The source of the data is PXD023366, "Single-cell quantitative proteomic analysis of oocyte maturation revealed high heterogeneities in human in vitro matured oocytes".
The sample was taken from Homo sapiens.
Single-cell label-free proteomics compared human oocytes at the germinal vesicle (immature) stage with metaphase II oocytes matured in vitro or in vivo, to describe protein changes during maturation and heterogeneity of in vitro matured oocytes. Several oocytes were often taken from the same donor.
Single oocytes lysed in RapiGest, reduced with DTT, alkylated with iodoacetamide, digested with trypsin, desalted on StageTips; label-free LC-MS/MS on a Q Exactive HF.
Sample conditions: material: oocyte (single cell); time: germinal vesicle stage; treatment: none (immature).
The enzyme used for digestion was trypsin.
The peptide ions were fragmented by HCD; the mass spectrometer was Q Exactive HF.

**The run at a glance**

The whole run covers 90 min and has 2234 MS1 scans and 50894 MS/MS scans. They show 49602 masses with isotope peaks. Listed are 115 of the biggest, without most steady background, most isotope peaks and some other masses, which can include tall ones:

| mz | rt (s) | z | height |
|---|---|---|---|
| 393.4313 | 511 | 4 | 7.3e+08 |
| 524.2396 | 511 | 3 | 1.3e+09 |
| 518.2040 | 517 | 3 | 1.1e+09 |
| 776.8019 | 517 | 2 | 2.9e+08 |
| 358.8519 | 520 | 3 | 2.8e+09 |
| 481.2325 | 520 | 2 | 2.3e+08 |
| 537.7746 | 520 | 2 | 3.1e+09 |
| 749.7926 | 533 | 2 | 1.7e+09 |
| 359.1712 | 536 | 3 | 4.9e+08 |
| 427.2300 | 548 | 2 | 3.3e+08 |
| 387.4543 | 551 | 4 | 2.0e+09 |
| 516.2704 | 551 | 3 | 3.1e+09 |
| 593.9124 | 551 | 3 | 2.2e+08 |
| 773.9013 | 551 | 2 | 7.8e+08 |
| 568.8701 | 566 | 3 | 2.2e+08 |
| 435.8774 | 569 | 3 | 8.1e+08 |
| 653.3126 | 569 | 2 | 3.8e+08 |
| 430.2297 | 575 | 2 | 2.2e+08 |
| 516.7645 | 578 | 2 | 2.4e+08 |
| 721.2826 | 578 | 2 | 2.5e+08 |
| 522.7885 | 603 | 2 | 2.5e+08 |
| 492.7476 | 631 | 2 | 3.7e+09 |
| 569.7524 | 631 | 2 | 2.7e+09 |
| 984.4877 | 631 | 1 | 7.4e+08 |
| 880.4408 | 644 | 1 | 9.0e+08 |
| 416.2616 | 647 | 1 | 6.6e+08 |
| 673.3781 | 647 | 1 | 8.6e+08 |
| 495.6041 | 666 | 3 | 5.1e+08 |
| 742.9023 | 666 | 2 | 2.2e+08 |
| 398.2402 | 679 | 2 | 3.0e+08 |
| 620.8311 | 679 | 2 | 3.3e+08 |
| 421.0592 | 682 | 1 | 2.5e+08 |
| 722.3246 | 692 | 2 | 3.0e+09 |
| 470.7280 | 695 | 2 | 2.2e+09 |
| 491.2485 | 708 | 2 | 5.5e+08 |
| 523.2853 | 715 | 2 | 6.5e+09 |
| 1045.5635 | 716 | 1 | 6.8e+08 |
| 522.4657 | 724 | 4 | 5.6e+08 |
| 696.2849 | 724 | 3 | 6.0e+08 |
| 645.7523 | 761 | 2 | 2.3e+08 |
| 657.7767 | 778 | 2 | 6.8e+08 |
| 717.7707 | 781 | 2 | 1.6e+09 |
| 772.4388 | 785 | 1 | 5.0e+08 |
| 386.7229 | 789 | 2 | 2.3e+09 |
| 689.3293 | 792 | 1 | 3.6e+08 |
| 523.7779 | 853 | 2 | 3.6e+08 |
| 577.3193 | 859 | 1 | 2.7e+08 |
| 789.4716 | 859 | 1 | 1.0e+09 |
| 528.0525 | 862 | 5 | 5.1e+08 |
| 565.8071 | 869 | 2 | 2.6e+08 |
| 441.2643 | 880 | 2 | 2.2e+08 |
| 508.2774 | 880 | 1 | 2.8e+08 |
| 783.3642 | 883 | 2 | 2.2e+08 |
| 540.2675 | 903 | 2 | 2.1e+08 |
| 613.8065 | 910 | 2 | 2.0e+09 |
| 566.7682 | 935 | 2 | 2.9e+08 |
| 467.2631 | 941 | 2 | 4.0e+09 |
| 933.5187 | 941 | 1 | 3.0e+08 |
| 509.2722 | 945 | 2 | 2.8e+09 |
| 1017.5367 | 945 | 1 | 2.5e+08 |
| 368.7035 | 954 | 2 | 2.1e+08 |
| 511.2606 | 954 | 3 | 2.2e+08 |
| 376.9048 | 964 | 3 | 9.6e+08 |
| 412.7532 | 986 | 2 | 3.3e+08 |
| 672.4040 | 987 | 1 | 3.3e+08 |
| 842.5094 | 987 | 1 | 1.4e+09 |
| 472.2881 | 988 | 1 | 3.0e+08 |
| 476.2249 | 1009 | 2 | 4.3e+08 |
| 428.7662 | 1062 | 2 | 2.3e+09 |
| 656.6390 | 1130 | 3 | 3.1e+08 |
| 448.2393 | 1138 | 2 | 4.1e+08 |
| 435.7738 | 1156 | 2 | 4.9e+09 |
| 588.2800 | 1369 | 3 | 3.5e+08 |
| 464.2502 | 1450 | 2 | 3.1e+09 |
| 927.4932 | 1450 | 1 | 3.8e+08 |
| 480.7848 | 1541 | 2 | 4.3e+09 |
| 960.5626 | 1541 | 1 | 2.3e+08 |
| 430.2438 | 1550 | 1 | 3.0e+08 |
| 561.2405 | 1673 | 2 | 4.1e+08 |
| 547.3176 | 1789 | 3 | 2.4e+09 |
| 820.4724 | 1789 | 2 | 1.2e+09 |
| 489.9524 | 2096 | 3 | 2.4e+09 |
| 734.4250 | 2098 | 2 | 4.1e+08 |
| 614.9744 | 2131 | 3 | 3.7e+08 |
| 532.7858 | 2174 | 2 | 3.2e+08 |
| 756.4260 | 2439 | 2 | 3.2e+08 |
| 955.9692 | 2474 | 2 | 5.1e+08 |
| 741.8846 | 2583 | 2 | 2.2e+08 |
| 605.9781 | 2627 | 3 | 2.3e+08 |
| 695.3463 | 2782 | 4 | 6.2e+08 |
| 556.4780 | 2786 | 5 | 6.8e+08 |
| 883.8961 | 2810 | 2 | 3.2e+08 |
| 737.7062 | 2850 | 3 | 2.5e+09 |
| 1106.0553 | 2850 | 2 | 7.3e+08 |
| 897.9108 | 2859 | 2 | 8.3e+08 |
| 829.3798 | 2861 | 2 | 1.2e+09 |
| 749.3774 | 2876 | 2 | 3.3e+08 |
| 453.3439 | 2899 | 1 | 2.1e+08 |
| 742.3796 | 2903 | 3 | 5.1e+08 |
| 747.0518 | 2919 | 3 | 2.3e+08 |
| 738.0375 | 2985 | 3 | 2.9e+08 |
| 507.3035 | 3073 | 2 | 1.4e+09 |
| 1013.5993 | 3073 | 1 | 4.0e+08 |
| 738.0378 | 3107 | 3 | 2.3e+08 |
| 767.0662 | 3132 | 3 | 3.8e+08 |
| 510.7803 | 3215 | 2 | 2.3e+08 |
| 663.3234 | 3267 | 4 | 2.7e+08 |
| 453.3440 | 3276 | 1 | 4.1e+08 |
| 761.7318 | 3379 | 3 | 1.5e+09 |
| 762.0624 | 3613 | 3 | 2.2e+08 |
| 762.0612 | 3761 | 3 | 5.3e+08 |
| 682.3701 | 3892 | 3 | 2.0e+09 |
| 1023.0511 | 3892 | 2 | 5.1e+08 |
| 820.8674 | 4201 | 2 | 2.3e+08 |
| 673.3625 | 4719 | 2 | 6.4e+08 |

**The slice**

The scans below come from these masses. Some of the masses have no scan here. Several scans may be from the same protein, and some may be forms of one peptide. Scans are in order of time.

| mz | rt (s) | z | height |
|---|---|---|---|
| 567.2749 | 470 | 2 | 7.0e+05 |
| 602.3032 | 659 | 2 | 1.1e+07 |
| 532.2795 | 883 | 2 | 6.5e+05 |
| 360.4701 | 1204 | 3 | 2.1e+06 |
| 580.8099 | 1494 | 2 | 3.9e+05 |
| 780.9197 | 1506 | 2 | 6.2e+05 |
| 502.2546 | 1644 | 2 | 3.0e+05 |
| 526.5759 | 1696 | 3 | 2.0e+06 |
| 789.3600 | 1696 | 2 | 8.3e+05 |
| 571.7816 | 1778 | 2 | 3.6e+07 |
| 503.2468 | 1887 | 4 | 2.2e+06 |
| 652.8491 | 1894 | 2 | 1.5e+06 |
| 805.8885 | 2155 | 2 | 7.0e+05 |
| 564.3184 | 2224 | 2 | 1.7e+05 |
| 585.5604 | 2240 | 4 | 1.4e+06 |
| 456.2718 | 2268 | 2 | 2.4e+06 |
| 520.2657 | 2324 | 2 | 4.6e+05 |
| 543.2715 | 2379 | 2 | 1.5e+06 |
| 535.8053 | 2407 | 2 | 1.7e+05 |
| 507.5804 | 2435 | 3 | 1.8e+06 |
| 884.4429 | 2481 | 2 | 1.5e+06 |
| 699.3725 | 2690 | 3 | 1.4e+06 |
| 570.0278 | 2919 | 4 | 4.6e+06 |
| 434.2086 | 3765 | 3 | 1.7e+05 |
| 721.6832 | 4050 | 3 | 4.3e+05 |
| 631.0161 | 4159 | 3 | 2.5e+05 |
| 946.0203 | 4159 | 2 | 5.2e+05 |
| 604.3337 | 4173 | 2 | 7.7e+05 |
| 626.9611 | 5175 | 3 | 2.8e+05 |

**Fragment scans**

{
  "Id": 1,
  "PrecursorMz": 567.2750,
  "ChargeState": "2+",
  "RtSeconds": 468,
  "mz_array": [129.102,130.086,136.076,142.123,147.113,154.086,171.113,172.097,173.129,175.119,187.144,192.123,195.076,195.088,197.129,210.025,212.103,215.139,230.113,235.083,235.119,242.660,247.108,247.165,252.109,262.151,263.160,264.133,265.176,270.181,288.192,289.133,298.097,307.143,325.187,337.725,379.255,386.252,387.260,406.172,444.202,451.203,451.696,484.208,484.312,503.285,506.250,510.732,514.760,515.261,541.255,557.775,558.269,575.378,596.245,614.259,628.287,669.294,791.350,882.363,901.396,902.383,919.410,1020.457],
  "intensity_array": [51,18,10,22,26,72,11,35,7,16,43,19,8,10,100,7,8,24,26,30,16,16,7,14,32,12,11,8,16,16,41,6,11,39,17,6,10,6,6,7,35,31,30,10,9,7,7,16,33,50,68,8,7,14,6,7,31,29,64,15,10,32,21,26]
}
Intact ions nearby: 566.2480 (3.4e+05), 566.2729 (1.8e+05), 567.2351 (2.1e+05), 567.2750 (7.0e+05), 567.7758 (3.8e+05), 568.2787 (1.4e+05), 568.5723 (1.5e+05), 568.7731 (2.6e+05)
Matched peaks:
  129.102 y1-H2O
  130.086 y1-NH3
  136.076 immonium Y
  147.113 y1
  187.144 a2
  197.129 b2-H2O
  212.103 internal-TQ-H2O
  215.139 b2
  230.113 internal-TQ
  235.119 internal-PH
  289.133 y2-H2O
  298.097 internal-HC(+57.02)
  307.143 y2
  325.187 b3-H2O
  444.202 y3
  451.203 y7-H2O++
  451.696 y7-NH3++
  510.732 y8++
  541.255 y4
  558.269 p-H2O++
  628.287 y5
  791.350 y6
  901.396 y7-H2O
  902.383 y7-NH3
  919.410 y7
  1020.457 y8
Shortlist:
#1 ITQYSPHC(+57.02)K (0.99)

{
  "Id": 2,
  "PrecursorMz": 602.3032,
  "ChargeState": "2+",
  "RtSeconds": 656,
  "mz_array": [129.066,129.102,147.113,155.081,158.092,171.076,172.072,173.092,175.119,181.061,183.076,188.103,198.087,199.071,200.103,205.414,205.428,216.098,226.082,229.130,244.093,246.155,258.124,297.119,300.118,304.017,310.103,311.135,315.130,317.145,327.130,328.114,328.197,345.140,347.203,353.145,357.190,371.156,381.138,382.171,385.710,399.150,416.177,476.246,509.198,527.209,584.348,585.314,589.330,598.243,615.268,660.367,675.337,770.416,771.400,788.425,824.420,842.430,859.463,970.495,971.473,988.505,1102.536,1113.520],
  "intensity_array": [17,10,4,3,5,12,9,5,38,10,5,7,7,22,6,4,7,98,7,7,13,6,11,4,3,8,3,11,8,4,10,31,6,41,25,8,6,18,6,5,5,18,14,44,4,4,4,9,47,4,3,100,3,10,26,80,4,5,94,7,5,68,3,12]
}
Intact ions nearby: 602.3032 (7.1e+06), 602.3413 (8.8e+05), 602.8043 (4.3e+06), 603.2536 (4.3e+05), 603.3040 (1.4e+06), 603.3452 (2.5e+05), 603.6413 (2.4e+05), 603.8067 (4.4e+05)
Matched peaks:
  155.081 internal-TA-H2O
  158.092 y1-NH3
  173.092 internal-TA
  175.119 y1
  188.103 a2
  198.087 b2-H2O
  199.071 b2-NH3
  200.103 internal-AQ
  216.098 b2
  226.082 internal-NE-H2O
  229.130 y2-NH3
  244.093 internal-NE
  246.155 y2
  297.119 internal-NEA-H2O
  315.130 internal-NEA
  317.145 a3
  327.130 b3-H2O
  328.114 b3-NH3
  345.140 b3
  347.203 y3
  385.710 y7-H2O++
  399.150 b4-NH3
  416.177 b4
  476.246 y4
  527.209 b5-NH3
  589.330 y5
  598.243 b6-NH3
  615.268 b6
  660.367 y6
  770.416 y7-H2O
  771.400 y7-NH3
  788.425 y7
  842.430 y8-NH3
  859.463 y8
  970.495 y9-H2O
  971.473 y9-NH3
  988.505 y9
Shortlist:
#1 TNEAQAIETAR (0.99)

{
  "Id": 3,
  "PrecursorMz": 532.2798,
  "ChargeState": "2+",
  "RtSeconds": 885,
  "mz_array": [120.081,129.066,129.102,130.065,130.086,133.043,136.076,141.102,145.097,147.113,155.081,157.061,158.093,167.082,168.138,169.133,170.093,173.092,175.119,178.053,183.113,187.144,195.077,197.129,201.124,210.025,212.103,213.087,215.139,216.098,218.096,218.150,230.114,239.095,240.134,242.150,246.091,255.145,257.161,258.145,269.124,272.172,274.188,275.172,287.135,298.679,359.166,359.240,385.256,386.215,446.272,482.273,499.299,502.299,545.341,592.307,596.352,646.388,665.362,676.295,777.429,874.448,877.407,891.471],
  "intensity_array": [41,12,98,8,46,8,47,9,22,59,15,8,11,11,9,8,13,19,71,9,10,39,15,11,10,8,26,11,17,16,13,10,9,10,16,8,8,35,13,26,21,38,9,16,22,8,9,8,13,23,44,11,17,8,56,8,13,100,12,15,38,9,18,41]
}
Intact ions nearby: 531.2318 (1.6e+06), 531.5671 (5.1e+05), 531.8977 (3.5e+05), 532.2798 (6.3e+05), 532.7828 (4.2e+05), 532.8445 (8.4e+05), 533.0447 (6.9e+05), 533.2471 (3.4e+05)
Matched peaks:
  145.097 a2
  155.081 b2-H2O
  158.093 y1-NH3
  173.092 b2
  175.119 y1
  240.134 internal-VSA-H2O
  258.145 internal-VSA
  269.124 b3-H2O
  287.135 b3
  359.240 y3
  446.272 y4
  545.341 y5
  646.388 y6
  777.429 y7
  874.448 y8-NH3
  891.471 y8
Shortlist:
#1 ATNMTVSAIR (0.90)

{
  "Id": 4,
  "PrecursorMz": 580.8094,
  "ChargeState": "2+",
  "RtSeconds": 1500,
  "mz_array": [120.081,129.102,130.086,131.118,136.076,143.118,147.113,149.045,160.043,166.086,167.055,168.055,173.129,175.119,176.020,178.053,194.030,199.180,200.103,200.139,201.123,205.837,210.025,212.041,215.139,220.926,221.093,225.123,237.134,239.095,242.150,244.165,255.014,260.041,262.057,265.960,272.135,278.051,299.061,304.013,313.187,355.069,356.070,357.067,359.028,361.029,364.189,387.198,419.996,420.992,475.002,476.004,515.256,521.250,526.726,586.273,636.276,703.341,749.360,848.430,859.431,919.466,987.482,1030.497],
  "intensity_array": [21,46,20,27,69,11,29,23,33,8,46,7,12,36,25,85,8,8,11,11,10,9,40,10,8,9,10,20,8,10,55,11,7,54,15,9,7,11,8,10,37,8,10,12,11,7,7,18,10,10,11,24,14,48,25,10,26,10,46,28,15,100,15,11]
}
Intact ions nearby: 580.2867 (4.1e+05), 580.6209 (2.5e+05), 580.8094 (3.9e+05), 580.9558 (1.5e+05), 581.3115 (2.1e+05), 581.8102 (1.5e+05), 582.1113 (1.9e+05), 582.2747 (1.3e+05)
Matched peaks:
  175.119 y1
  225.123 b2-NH3
  242.150 b2
  313.187 b3
  515.256 y10-H2O++
  521.250 y5
  636.276 y6
  749.360 y7
  848.430 y8
  919.466 y9
  1030.497 y10-NH3
Shortlist:
#1 IQAVIDSGVCR (0.99)

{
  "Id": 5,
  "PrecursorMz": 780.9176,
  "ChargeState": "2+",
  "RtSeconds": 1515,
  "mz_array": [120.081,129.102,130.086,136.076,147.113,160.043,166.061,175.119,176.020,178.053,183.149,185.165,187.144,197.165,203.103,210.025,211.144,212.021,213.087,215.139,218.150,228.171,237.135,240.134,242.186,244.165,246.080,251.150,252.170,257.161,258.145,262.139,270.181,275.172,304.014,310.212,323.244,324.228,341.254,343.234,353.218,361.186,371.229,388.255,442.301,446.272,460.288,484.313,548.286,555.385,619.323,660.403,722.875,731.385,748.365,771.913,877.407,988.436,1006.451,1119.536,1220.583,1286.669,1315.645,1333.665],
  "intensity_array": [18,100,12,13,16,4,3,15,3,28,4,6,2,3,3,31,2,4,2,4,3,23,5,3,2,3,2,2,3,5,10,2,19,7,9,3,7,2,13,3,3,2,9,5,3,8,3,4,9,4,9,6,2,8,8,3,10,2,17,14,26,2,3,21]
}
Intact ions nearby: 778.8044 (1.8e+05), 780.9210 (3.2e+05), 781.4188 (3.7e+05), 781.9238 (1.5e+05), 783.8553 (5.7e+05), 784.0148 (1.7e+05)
Matched peaks:
  129.102 y1-H2O
  130.086 y1-NH3
  147.113 y1
  187.144 internal-LT-CO
  211.144 b2-NH3
  215.139 internal-LT
  228.171 b2
  242.186 internal-KL
  257.161 y2-H2O
  258.145 y2-NH3
  275.172 y2
  323.244 b3-H2O
  324.228 b3-NH3
  341.254 b3
  343.234 internal-KLT
  371.229 y3-NH3
  388.255 y3
  442.301 b4
  548.286 y4
  555.385 b5
  619.323 y5
  722.875 y12-NH3++
  731.385 y12++
  748.365 y6
  771.913 p-H2O++
  877.407 y7
  988.436 y8-H2O
  1006.451 y8
  1119.536 y9
  1220.583 y10
  1286.669 b11
  1315.645 y11-H2O
  1333.665 y11
Shortlist:
#1 VKLTLEEEAC(+57.02)LQK (0.99)

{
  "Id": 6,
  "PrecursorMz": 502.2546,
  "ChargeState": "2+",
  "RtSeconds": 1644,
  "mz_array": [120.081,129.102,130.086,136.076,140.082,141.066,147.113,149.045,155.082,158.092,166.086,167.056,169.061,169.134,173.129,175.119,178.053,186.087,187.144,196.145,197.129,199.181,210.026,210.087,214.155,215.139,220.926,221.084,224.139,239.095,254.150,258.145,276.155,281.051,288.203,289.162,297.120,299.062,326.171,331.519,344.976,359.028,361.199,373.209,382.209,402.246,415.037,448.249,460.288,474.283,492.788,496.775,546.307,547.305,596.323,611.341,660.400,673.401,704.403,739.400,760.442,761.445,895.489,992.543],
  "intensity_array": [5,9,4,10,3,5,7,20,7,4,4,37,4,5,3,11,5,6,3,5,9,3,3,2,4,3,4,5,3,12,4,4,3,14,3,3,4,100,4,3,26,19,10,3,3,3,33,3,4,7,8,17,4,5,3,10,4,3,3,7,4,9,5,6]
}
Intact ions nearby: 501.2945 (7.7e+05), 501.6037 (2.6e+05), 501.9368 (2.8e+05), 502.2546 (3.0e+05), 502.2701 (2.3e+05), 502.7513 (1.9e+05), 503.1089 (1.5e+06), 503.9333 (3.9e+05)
Matched peaks:
  158.092 y1-NH3
  175.119 y1
  289.162 y2
  402.246 y3
Shortlist:
#1 QAC(+57.02)ELLNR (0.55)
#2 none of these (0.45)

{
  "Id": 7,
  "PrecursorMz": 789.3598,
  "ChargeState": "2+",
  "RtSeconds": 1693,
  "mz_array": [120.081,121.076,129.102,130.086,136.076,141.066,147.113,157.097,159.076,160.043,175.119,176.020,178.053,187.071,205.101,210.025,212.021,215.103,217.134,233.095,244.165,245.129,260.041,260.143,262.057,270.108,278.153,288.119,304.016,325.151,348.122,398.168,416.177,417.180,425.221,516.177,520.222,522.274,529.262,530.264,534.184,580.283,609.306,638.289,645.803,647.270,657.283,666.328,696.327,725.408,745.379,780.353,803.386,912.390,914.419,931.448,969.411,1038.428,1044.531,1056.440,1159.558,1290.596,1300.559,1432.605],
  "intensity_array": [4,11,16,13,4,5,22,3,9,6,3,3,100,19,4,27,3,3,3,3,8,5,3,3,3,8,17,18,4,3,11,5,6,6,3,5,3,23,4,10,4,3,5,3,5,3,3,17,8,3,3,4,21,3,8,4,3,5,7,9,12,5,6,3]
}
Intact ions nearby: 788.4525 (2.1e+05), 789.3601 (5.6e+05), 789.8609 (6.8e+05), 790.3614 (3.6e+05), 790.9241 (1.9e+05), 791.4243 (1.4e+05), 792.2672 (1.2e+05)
Matched peaks:
  120.081 immonium F
  129.102 y1-H2O
  130.086 y1-NH3
  147.113 y1
  159.076 a2
  187.071 b2
  205.101 internal-TM-CO
  217.134 internal-PF-CO
  233.095 internal-TM
  245.129 internal-PF
  260.143 y2-H2O
  270.108 b3-H2O
  278.153 y2
  288.119 b3
  348.122 internal-TMD
  425.221 y3
  516.177 b5-H2O
  522.274 y4
  534.184 b5
  580.283 y10++
  609.306 y5
  645.803 y11++
  647.270 b6
  666.328 y6
  696.327 y12++
  780.353 p-H2O++
  803.386 y7
  912.390 b8
  914.419 y8-NH3
  931.448 y8
  969.411 b9
  1038.428 b10-H2O
  1044.531 y9
  1056.440 b10
  1159.558 y10
  1290.596 y11
  1300.559 b12
Shortlist:
#1 GETMDLQHGSPFMK (0.99)

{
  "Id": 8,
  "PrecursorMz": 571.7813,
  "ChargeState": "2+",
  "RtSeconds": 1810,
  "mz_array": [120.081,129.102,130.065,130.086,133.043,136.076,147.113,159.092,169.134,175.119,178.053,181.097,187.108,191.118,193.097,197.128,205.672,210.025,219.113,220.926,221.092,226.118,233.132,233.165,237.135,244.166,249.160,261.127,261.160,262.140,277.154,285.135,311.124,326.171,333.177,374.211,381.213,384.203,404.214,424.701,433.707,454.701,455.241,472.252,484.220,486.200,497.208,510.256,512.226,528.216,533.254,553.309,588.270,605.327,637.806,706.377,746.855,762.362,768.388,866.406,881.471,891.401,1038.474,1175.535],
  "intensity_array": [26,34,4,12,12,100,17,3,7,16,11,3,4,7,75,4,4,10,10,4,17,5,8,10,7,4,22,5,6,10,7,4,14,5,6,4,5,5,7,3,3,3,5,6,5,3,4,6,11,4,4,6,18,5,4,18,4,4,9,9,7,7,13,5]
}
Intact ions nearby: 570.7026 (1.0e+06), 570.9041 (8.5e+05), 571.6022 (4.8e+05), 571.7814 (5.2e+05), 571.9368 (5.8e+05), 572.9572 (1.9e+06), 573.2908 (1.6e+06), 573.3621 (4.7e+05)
Matched peaks:
  120.081 immonium F
  129.102 y1-H2O
  130.086 y1-NH3
  133.043 immonium C(cam)
  136.076 immonium Y
  147.113 y1
  249.160 a2
  277.154 b2
  326.171 internal-PVE
  381.213 y3
  424.701 y7-H2O++
  433.707 y7++
  486.200 internal-C(+57.02)PVE
  510.256 y4
  706.377 y6
  866.406 y7
  891.401 b7-H2O
Shortlist:
#1 LYC(+57.02)PVEFSK (0.99)

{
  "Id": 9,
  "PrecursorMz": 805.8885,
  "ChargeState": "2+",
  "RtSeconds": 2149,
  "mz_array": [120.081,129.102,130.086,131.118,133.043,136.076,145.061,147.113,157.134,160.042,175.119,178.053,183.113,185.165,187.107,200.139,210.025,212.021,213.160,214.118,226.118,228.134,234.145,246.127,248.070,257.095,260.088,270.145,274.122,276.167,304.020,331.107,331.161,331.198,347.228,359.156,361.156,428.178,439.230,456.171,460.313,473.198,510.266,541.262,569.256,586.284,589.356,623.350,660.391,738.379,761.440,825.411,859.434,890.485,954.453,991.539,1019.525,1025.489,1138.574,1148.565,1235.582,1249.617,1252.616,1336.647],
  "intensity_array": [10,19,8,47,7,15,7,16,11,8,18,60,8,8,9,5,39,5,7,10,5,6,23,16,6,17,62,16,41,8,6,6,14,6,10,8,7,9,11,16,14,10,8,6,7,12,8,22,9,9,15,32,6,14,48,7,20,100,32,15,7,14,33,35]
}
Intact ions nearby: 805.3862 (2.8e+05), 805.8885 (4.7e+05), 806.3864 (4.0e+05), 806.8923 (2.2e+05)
Matched peaks:
  136.076 immonium Y
  145.061 b2
  175.119 y1
  200.139 internal-NL-CO
  214.118 internal-VN
  228.134 internal-NL
  260.088 b3
  276.167 y2
  331.161 a4
  359.156 b4
  439.230 y3
  456.171 b5-NH3
  473.198 b5
  510.266 y4
  569.256 b6-NH3
  586.284 b6
  623.350 y5
  738.379 y6
  825.411 y7
  954.453 y8
  1025.489 y9
  1138.574 y10
  1235.582 y11-NH3
  1252.616 y11
Shortlist:
#1 SGDVNLAESDLAYTR (0.99)

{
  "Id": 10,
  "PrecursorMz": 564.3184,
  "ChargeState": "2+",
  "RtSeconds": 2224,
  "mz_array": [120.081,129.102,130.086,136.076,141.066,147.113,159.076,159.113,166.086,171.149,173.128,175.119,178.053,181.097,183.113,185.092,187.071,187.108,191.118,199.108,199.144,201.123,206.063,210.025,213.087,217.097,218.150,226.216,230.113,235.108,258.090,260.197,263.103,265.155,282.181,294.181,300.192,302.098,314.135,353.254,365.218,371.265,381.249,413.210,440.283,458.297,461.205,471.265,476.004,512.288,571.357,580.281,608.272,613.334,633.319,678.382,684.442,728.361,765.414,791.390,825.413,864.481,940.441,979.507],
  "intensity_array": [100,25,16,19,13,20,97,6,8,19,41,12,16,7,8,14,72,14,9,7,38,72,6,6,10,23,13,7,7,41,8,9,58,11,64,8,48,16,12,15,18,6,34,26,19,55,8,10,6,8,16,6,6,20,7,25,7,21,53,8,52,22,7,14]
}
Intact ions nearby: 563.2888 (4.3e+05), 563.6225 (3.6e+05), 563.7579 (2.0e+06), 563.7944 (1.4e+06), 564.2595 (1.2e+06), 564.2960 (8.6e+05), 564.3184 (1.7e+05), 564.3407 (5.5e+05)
Matched peaks:
  159.113 a2
  175.119 y1
  187.108 b2
  471.265 y8++
  571.357 y5
  684.442 y6
Shortlist:
#1 VSPC(+57.02)LPVLSR (0.90)
Probable second peptide in the scan: FDVSGYPTIK, 2+, precursor 563.79. Ions: y1 147.113, y2 260.197, b2 263.103, y4 458.297, y6 678.382, y7 765.414, y8 864.481, y9 979.507

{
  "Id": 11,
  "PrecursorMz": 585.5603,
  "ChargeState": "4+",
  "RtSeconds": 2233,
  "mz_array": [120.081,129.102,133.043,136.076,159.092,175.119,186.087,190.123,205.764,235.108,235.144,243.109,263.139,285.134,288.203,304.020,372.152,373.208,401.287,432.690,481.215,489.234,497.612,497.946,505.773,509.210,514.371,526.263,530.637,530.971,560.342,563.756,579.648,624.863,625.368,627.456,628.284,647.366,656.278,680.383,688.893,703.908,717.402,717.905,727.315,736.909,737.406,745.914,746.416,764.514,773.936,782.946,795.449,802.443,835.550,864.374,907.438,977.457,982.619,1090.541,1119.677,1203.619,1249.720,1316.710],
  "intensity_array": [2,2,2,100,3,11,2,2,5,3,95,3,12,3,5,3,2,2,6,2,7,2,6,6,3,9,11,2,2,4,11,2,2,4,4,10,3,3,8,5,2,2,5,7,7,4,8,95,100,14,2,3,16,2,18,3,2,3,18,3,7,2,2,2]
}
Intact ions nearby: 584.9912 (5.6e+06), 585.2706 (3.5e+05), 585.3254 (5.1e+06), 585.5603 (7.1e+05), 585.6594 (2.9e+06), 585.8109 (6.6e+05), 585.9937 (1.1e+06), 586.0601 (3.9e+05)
Matched peaks:
  129.102 y1-H2O
  133.043 immonium C(cam)
  373.208 y3-NH3
  505.773 y9++
  526.263 b5-H2O
  647.366 y12++
  703.908 y13++
  745.914 y14-NH3++
  746.416 y14-NH3++ isotope
  773.936 y15-H2O++
  782.946 y15++
  802.443 y7
Shortlist:
#1 QTISNAC(+57.02)GTIGLIHAIANNKDK (0.60)
#2 none of these (0.40)
Probable second peptide in the scan: YVGGQEHFAHLLILR, 3+, precursor 584.99. Ions: y1 175.119, b2 263.139, y2 288.203, y3 401.287, y4 514.371, y5 627.456, y6 764.514, y7 835.550, y8 982.619, y9 1119.677

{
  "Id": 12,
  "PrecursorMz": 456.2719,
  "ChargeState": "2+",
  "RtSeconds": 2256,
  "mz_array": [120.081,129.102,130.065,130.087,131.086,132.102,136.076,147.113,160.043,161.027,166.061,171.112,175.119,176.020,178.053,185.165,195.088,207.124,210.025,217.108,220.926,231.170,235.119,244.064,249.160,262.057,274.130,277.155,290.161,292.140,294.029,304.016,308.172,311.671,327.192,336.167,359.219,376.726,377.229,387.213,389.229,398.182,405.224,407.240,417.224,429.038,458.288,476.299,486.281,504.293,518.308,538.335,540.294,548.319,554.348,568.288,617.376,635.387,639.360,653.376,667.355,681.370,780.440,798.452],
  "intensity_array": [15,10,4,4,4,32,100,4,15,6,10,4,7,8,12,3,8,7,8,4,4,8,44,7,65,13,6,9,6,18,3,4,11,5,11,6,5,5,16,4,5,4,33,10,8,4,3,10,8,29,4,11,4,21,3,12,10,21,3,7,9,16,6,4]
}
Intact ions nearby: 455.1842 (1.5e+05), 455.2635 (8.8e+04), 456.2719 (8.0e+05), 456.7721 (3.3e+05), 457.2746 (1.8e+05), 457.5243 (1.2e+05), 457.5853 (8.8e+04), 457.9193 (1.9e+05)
Matched peaks:
  132.102 y1
  136.076 immonium Y
  231.170 y2
  249.160 a2
  277.155 b2
  292.140 internal-PHG
  308.172 internal-HGL
  398.182 internal-YPH
  405.224 internal-PHGL
  407.240 internal-HGLV
  504.293 internal-PHGLV
  538.335 y5
  540.294 a5
  568.288 b5
  635.387 y6
  653.376 a6
  681.370 b6
  780.440 b7
  798.452 y7
Shortlist:
#1 IYPHGLVL (0.99)

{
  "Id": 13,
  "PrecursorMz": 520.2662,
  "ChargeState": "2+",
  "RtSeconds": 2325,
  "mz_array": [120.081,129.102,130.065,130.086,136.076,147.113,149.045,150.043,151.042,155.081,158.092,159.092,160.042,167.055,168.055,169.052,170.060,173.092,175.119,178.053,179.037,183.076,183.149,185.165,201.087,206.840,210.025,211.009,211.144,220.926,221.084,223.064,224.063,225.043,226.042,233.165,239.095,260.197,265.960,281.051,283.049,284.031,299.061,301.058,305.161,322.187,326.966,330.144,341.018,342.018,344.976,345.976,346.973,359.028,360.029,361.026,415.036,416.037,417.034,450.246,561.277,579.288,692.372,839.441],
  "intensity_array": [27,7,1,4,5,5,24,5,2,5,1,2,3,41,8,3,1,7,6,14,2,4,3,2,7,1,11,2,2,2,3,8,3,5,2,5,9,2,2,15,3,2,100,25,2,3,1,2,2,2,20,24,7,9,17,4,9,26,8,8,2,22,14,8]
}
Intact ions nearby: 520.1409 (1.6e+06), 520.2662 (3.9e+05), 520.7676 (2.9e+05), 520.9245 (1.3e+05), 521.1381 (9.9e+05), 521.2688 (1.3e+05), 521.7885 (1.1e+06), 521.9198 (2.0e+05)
Matched peaks:
  120.081 immonium F
  158.092 y1-NH3
  173.092 a2
  175.119 y1
  183.076 b2-H2O
  201.087 b2
  305.161 y2-NH3
  322.187 y2
  330.144 b3-H2O
  450.246 y3
  561.277 y4-H2O
  579.288 y4
  692.372 y5
  839.441 y6
Shortlist:
#1 EAFLEQFR (0.99)

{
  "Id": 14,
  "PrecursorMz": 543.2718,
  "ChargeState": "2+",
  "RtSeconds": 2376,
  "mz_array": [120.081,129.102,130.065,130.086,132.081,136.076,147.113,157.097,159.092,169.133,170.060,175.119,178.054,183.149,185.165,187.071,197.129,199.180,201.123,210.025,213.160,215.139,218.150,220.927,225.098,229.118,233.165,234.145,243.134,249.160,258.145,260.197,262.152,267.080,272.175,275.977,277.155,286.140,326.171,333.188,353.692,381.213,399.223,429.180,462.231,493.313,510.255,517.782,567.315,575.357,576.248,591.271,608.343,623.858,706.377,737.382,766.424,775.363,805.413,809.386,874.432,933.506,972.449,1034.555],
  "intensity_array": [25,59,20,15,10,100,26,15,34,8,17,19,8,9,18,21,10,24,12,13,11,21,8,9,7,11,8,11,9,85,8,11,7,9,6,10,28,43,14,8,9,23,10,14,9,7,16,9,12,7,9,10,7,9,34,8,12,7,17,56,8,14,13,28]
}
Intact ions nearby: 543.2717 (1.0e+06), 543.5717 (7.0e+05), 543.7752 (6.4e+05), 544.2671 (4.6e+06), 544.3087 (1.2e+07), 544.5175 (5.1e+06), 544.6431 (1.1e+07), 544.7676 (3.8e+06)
Compared with scan 8, the neutral mass is about 57.02 Da lighter. Shared peaks include scan 8's b2, y1, y3, y4 and y6. Moved by the same mass: that scan's y7 to 809.386.
Matched peaks:
  120.081 immonium F
  129.102 y1-H2O
  130.086 y1-NH3
  136.076 immonium Y
  147.113 y1
  234.145 y2
  249.160 a2
  277.155 b2
  326.171 internal-PVE
  353.692 y6++
  381.213 y3
  429.180 internal-CPVE
  510.255 y4
  706.377 y6
  809.386 y7
  972.449 y8
Shortlist:
#1 LYCPVEFSK (0.99)

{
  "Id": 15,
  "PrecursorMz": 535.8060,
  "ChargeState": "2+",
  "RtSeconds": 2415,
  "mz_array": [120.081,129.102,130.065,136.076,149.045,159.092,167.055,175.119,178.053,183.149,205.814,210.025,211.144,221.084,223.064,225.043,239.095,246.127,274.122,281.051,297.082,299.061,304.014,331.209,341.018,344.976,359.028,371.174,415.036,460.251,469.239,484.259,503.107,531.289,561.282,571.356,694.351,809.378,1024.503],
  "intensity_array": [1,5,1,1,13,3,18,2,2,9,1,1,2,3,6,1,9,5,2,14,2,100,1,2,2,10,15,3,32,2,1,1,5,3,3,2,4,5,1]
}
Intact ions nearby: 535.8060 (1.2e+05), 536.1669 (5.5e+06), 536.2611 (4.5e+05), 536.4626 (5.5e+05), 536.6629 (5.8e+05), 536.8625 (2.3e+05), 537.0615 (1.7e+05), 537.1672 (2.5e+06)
Matched peaks:
  175.119 y1
  571.356 y5
Shortlist:
#1 VSPCLPVLSR (0.40)
#2 none of these (0.60)

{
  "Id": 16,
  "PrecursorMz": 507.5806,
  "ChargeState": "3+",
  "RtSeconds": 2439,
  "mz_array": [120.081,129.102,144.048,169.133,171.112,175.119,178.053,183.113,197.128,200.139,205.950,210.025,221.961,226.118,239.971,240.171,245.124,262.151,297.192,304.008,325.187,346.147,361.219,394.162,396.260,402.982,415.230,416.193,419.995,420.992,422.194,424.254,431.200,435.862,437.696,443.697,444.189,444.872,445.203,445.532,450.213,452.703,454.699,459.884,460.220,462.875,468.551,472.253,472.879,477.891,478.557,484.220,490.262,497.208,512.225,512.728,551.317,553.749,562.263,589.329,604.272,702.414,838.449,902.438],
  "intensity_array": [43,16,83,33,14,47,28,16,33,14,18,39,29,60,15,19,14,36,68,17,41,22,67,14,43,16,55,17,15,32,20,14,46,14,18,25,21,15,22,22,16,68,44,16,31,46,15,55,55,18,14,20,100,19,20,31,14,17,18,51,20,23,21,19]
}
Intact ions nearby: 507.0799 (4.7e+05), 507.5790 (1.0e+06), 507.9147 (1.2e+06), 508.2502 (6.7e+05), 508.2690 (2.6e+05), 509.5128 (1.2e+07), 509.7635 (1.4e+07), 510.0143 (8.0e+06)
Matched peaks: no ion series assigned
Shortlist: not identified

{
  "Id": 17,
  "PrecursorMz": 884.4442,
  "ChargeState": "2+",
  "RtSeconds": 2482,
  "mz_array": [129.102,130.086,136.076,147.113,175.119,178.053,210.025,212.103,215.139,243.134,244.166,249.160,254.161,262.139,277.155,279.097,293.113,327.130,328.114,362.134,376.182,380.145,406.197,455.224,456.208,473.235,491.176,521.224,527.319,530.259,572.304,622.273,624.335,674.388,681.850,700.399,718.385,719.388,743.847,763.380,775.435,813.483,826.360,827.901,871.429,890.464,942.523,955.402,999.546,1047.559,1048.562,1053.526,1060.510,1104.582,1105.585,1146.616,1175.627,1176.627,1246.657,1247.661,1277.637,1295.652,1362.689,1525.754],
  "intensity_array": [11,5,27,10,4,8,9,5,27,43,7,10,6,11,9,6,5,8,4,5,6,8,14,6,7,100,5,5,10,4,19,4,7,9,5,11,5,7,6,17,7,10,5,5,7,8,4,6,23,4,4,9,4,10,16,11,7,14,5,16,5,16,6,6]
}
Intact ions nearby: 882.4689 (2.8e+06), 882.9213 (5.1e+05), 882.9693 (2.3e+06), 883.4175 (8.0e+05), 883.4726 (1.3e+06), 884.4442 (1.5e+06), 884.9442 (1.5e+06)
Matched peaks:
  129.102 y1-H2O
  130.086 y1-NH3
  136.076 immonium Y
  147.113 y1
  212.103 internal-PN
  215.139 a2
  243.134 b2
  262.139 y2
  279.097 internal-YD
  293.113 internal-EY
  327.130 internal-PND
  362.134 internal-YDT-H2O
  376.182 y3
  380.145 internal-YDT
  406.197 b3
  455.224 y4-H2O
  456.208 y4-NH3
  473.235 y4
  521.224 b4
  572.304 y5
  622.273 b5
  624.335 y11++
  681.850 y12++
  700.399 y6
  763.380 y13++
  813.483 y7
  826.360 b7
  827.901 y14++
  942.523 y8
  955.402 b8
  999.546 y9
  1146.616 y10
  1247.661 y11
  1277.637 b11-H2O
  1295.652 b11
  1362.689 y12
  1525.754 y13
Shortlist:
#1 IEYDTFGELKVPNDK (0.99)

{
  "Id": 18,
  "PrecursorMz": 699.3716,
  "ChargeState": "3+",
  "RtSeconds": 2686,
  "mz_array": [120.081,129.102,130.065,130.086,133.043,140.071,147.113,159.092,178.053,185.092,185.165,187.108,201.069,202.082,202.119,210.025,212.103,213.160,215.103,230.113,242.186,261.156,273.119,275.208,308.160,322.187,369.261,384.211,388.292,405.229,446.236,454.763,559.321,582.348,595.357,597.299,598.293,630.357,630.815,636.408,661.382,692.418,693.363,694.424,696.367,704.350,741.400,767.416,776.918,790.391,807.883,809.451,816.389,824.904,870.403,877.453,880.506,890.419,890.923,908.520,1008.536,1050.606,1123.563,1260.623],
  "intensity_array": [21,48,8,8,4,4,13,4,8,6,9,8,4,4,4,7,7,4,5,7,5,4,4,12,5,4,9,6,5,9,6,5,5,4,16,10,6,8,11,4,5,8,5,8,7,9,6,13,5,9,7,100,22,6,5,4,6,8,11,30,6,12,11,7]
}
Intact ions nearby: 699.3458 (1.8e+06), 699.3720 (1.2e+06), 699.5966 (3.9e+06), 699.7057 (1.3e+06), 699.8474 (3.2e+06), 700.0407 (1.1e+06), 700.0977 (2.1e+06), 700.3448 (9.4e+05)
Matched peaks:
  129.102 y1-H2O
  130.086 y1-NH3
  133.043 immonium C(cam)
  147.113 y1
  202.119 a2
  212.103 b2-H2O
  230.113 b2
  261.156 y2
  273.119 internal-SNA
  322.187 internal-IHA
  384.211 y7++
  446.236 y4
  559.321 y5
  582.348 y11++
  597.299 b6-H2O
  630.357 y6
  661.382 y13++
  693.363 p-H2O+++
  741.400 y14++
  767.416 y7
  776.918 y15++
  877.453 y17++
  880.506 y8
  1050.606 y10
Shortlist:
#1 QTISNAC(+57.02)GTIGLIHAIANNK (0.99)

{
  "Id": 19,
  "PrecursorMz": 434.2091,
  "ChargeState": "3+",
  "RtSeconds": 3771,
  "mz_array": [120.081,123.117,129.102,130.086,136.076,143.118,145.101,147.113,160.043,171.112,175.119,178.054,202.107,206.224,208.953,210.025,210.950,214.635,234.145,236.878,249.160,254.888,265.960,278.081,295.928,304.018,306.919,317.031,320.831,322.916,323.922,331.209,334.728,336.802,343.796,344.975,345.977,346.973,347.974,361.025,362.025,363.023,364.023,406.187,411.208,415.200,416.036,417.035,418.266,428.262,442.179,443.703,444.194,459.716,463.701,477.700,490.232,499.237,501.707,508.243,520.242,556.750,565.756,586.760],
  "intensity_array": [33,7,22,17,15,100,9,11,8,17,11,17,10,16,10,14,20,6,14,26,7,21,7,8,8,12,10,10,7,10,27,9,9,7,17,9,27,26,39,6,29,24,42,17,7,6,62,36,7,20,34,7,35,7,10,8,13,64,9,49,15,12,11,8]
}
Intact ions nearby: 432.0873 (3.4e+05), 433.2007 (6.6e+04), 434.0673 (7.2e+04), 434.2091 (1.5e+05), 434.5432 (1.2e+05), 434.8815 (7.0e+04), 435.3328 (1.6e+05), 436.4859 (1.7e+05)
Matched peaks:
  120.081 immonium F
  129.102 y1-H2O
  130.086 y1-NH3
  143.118 a2
  147.113 y1
  171.112 b2
  234.145 y2
  415.200 y11+++
  418.266 y4
  459.716 y8++
  499.237 y9-H2O++
  508.243 y9++
  556.750 y10-H2O++
  565.756 y10++
Shortlist:
#1 GIDPFSLDALSK and a calcium ion in place of two protons (+37.947 Da), position not fixed by the fragments (0.90)

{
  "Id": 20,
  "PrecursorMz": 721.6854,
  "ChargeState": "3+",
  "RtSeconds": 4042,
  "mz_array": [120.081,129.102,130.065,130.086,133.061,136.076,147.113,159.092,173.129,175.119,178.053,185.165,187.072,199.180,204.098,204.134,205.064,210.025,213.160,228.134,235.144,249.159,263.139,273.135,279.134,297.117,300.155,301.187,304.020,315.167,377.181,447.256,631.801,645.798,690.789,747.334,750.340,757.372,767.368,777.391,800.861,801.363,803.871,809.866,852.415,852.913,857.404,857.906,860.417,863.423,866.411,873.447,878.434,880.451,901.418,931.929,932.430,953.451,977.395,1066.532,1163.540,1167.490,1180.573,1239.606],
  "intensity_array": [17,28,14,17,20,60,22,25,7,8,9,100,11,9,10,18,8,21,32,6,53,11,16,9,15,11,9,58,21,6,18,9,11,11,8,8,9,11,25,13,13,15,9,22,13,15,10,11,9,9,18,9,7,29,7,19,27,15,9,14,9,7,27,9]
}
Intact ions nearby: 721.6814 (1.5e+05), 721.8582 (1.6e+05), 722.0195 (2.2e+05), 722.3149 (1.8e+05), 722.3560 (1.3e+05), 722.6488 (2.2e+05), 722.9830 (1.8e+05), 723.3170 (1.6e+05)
Matched peaks:
  129.102 y1-H2O
  130.086 y1-NH3
  147.113 y1
  204.134 y2
  301.187 y3
  315.167 b4
  690.789 y13++
  747.334 y14++
  803.871 y15++
  860.417 y16++
  873.447 y9
  953.451 y18++
Shortlist:
#1 SGLGELILPENEPGSSIMPGK with a potassium ion in place of a proton (+37.956 Da); the site is not settled (0.90)

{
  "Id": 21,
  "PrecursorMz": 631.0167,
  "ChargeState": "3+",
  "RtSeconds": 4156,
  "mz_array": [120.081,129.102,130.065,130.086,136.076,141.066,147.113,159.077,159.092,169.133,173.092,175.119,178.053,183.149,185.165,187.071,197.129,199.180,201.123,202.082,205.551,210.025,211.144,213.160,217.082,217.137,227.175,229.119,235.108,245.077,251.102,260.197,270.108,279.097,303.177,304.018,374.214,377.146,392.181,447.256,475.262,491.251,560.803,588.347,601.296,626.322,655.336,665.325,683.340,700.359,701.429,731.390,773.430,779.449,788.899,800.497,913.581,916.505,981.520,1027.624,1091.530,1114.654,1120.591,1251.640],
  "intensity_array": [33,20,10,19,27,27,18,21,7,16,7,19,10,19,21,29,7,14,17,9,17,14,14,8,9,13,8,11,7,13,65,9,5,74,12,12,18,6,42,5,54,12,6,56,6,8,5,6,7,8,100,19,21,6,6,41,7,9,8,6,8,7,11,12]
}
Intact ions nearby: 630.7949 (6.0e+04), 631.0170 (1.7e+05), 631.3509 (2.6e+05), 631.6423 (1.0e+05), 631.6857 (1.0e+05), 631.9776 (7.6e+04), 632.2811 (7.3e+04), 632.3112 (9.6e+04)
Matched peaks:
  136.076 immonium Y
  173.092 internal-TA
  175.119 y1
  185.165 internal-LV-CO
  199.180 internal-II-CO
  201.123 internal-VT
  202.082 internal-NS
  213.160 internal-LV
  227.175 internal-II
  251.102 a2
  279.097 b2
  303.177 y3
  374.214 y4
  392.181 b3
  475.262 y5
  491.251 b4
  588.347 y6
  701.429 y7
  800.497 y8
  913.581 y9
  1027.624 y10
  1091.530 b10
  1114.654 y11
Shortlist:
#1 DYLVTANSNLVIITAGAR (0.99)
Probable second peptide in the scan: ADEDPIMGFHQMFLLK, 3+, precursor 631.31. Ions: y1 147.113, b2 187.071, y2 260.197, y6 779.449, y7 916.505, y9 1120.591, y10 1251.640

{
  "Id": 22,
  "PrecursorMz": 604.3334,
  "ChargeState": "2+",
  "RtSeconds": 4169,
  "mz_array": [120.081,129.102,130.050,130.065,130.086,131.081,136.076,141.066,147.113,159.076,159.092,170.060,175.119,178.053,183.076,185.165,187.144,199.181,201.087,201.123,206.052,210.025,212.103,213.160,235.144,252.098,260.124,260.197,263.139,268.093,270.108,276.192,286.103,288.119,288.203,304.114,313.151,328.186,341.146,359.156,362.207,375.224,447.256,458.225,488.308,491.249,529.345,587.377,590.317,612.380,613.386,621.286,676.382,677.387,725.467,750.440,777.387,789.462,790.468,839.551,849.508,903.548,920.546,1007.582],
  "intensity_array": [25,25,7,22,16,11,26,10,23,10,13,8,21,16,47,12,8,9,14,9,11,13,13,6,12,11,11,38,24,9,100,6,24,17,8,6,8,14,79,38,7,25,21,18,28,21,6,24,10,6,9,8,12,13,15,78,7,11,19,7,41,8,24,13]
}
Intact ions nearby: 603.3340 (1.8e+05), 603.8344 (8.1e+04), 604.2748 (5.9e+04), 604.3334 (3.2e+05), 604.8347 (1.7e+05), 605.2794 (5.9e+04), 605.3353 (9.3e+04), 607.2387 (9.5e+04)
Matched peaks:
  129.102 y1-H2O
  130.050 b1
  130.086 y1-NH3
  131.081 internal-AS-CO
  136.076 immonium Y
  141.066 internal-AS-H2O
  147.113 y1
  159.076 internal-AS
  183.076 b2-H2O
  185.165 internal-VL-CO
  201.087 b2
  213.160 internal-VL
  235.144 internal-VY-CO
  260.124 a3
  260.197 y2
  263.139 internal-VY
  270.108 b3-H2O
  288.119 b3
  328.186 internal-VLD
  341.146 b4-H2O
  359.156 b4
  362.207 internal-VYV
  375.224 y3
  458.225 b5
  488.308 y4
  491.249 internal-YVLD
  587.377 y5
  621.286 b6
  750.440 y6
  849.508 y7
  920.546 y8
  1007.582 y9
Shortlist:
#1 (+42.01)-SASAVYVLDLK (0.99)

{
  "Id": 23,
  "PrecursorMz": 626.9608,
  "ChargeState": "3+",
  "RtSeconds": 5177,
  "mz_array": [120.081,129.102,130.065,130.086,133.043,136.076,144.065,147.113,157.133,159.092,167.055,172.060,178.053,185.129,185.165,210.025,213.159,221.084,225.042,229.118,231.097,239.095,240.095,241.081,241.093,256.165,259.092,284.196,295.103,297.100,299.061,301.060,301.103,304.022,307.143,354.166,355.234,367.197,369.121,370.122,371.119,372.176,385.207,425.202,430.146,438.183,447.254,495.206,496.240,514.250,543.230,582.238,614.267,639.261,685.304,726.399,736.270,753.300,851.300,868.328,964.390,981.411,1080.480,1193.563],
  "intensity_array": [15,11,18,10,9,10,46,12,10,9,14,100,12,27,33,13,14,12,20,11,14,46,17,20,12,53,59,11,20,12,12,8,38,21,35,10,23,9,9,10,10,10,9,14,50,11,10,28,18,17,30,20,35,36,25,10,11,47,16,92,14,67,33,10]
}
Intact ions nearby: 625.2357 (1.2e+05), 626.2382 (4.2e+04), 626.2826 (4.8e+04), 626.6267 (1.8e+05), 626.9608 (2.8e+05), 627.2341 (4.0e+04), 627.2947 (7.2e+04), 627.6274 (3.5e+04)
Matched peaks: no ion series assigned
Shortlist: none found

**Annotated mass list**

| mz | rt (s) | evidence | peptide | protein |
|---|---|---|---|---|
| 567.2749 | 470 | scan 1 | ITQYSPHC(+57.02)K | LDHAL6A |
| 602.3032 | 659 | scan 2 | TNEAQAIETAR | UBE2N (or a close relative) |
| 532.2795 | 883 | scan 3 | ATNMTVSAIR | CPT2 |
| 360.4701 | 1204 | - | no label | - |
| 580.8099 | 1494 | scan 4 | IQAVIDSGVCR | KPNA6 (or a close relative) |
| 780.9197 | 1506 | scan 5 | VKLTLEEEAC(+57.02)LQK | LDHAL6A |
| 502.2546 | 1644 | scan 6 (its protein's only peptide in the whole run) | QAC(+57.02)ELLNR (uncertain) | WFIKKN1, if the peptide is right (rests on one peptide) |
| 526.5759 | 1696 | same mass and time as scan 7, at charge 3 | GETMDLQHGSPFMK | LDHAL6A |
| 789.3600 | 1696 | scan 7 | GETMDLQHGSPFMK | LDHAL6A |
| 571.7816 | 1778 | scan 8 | LYC(+57.02)PVEFSK | SMS |
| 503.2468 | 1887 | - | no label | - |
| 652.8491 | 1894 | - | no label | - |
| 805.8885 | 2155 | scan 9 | SGDVNLAESDLAYTR | SMS |
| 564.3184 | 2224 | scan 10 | VSPC(+57.02)LPVLSR | KPNA6 |
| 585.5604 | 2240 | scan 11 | QTISNAC(+57.02)GTIGLIHAIANNKDK (uncertain) | UCHL3, if the peptide is right |
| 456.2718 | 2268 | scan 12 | IYPHGLVL | SMS |
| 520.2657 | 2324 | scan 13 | EAFLEQFR | TUBG1 |
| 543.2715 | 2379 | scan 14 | LYCPVEFSK | SMS |
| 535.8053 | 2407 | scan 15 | VSPCLPVLSR (only a guess) | KPNA6, if the peptide is right |
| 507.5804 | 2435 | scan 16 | no label | - |
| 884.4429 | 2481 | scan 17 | IEYDTFGELKVPNDK | FH |
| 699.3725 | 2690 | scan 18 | QTISNAC(+57.02)GTIGLIHAIANNK | UCHL3 |
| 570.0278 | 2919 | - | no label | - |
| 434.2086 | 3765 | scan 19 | GIDPFSLDALSK with a calcium ion in place of two protons (+37.947 Da); the site is not settled | CCT6A |
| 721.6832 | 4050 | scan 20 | SGLGELILPENEPGSSIMPGK with a potassium ion in place of a proton (+37.956 Da); the site is not settled | FH |
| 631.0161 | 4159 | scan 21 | DYLVTANSNLVIITAGAR | LDHAL6A |
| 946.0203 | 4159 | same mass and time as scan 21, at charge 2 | DYLVTANSNLVIITAGAR | LDHAL6A |
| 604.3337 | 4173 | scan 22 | (+42.01)-SASAVYVLDLK | AP1M1 |
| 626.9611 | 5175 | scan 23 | no label | - |

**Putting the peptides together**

- Scans 1, 5, 7 and 21: 4 peptides of L-lactate dehydrogenase A-like 6A (LDHAL6A, Q6ZMR3). These scans cover residues 60-73, 82-99, 124-132 and 306-318 of its 332 residues.
- Scans 4 and 10: 2 peptides of Importin subunit alpha-7 (KPNA6, O60684). These scans cover residues 250-259 and 287-297 of its 536 residues. 1 of the peptides could also come from a close relative. Scan 15 may belong here too.
- Scans 8, 9, 12 and 14: 3 peptides of Spermine synthase (SMS, P52788). These scans cover residues 63-70, 165-179 and 335-343 of its 366 residues.
- Scans 17 and 20: 2 peptides of Fumarate hydratase, mitochondrial (FH, P07954). These scans cover residues 52-66 and 351-371 of its 510 residues.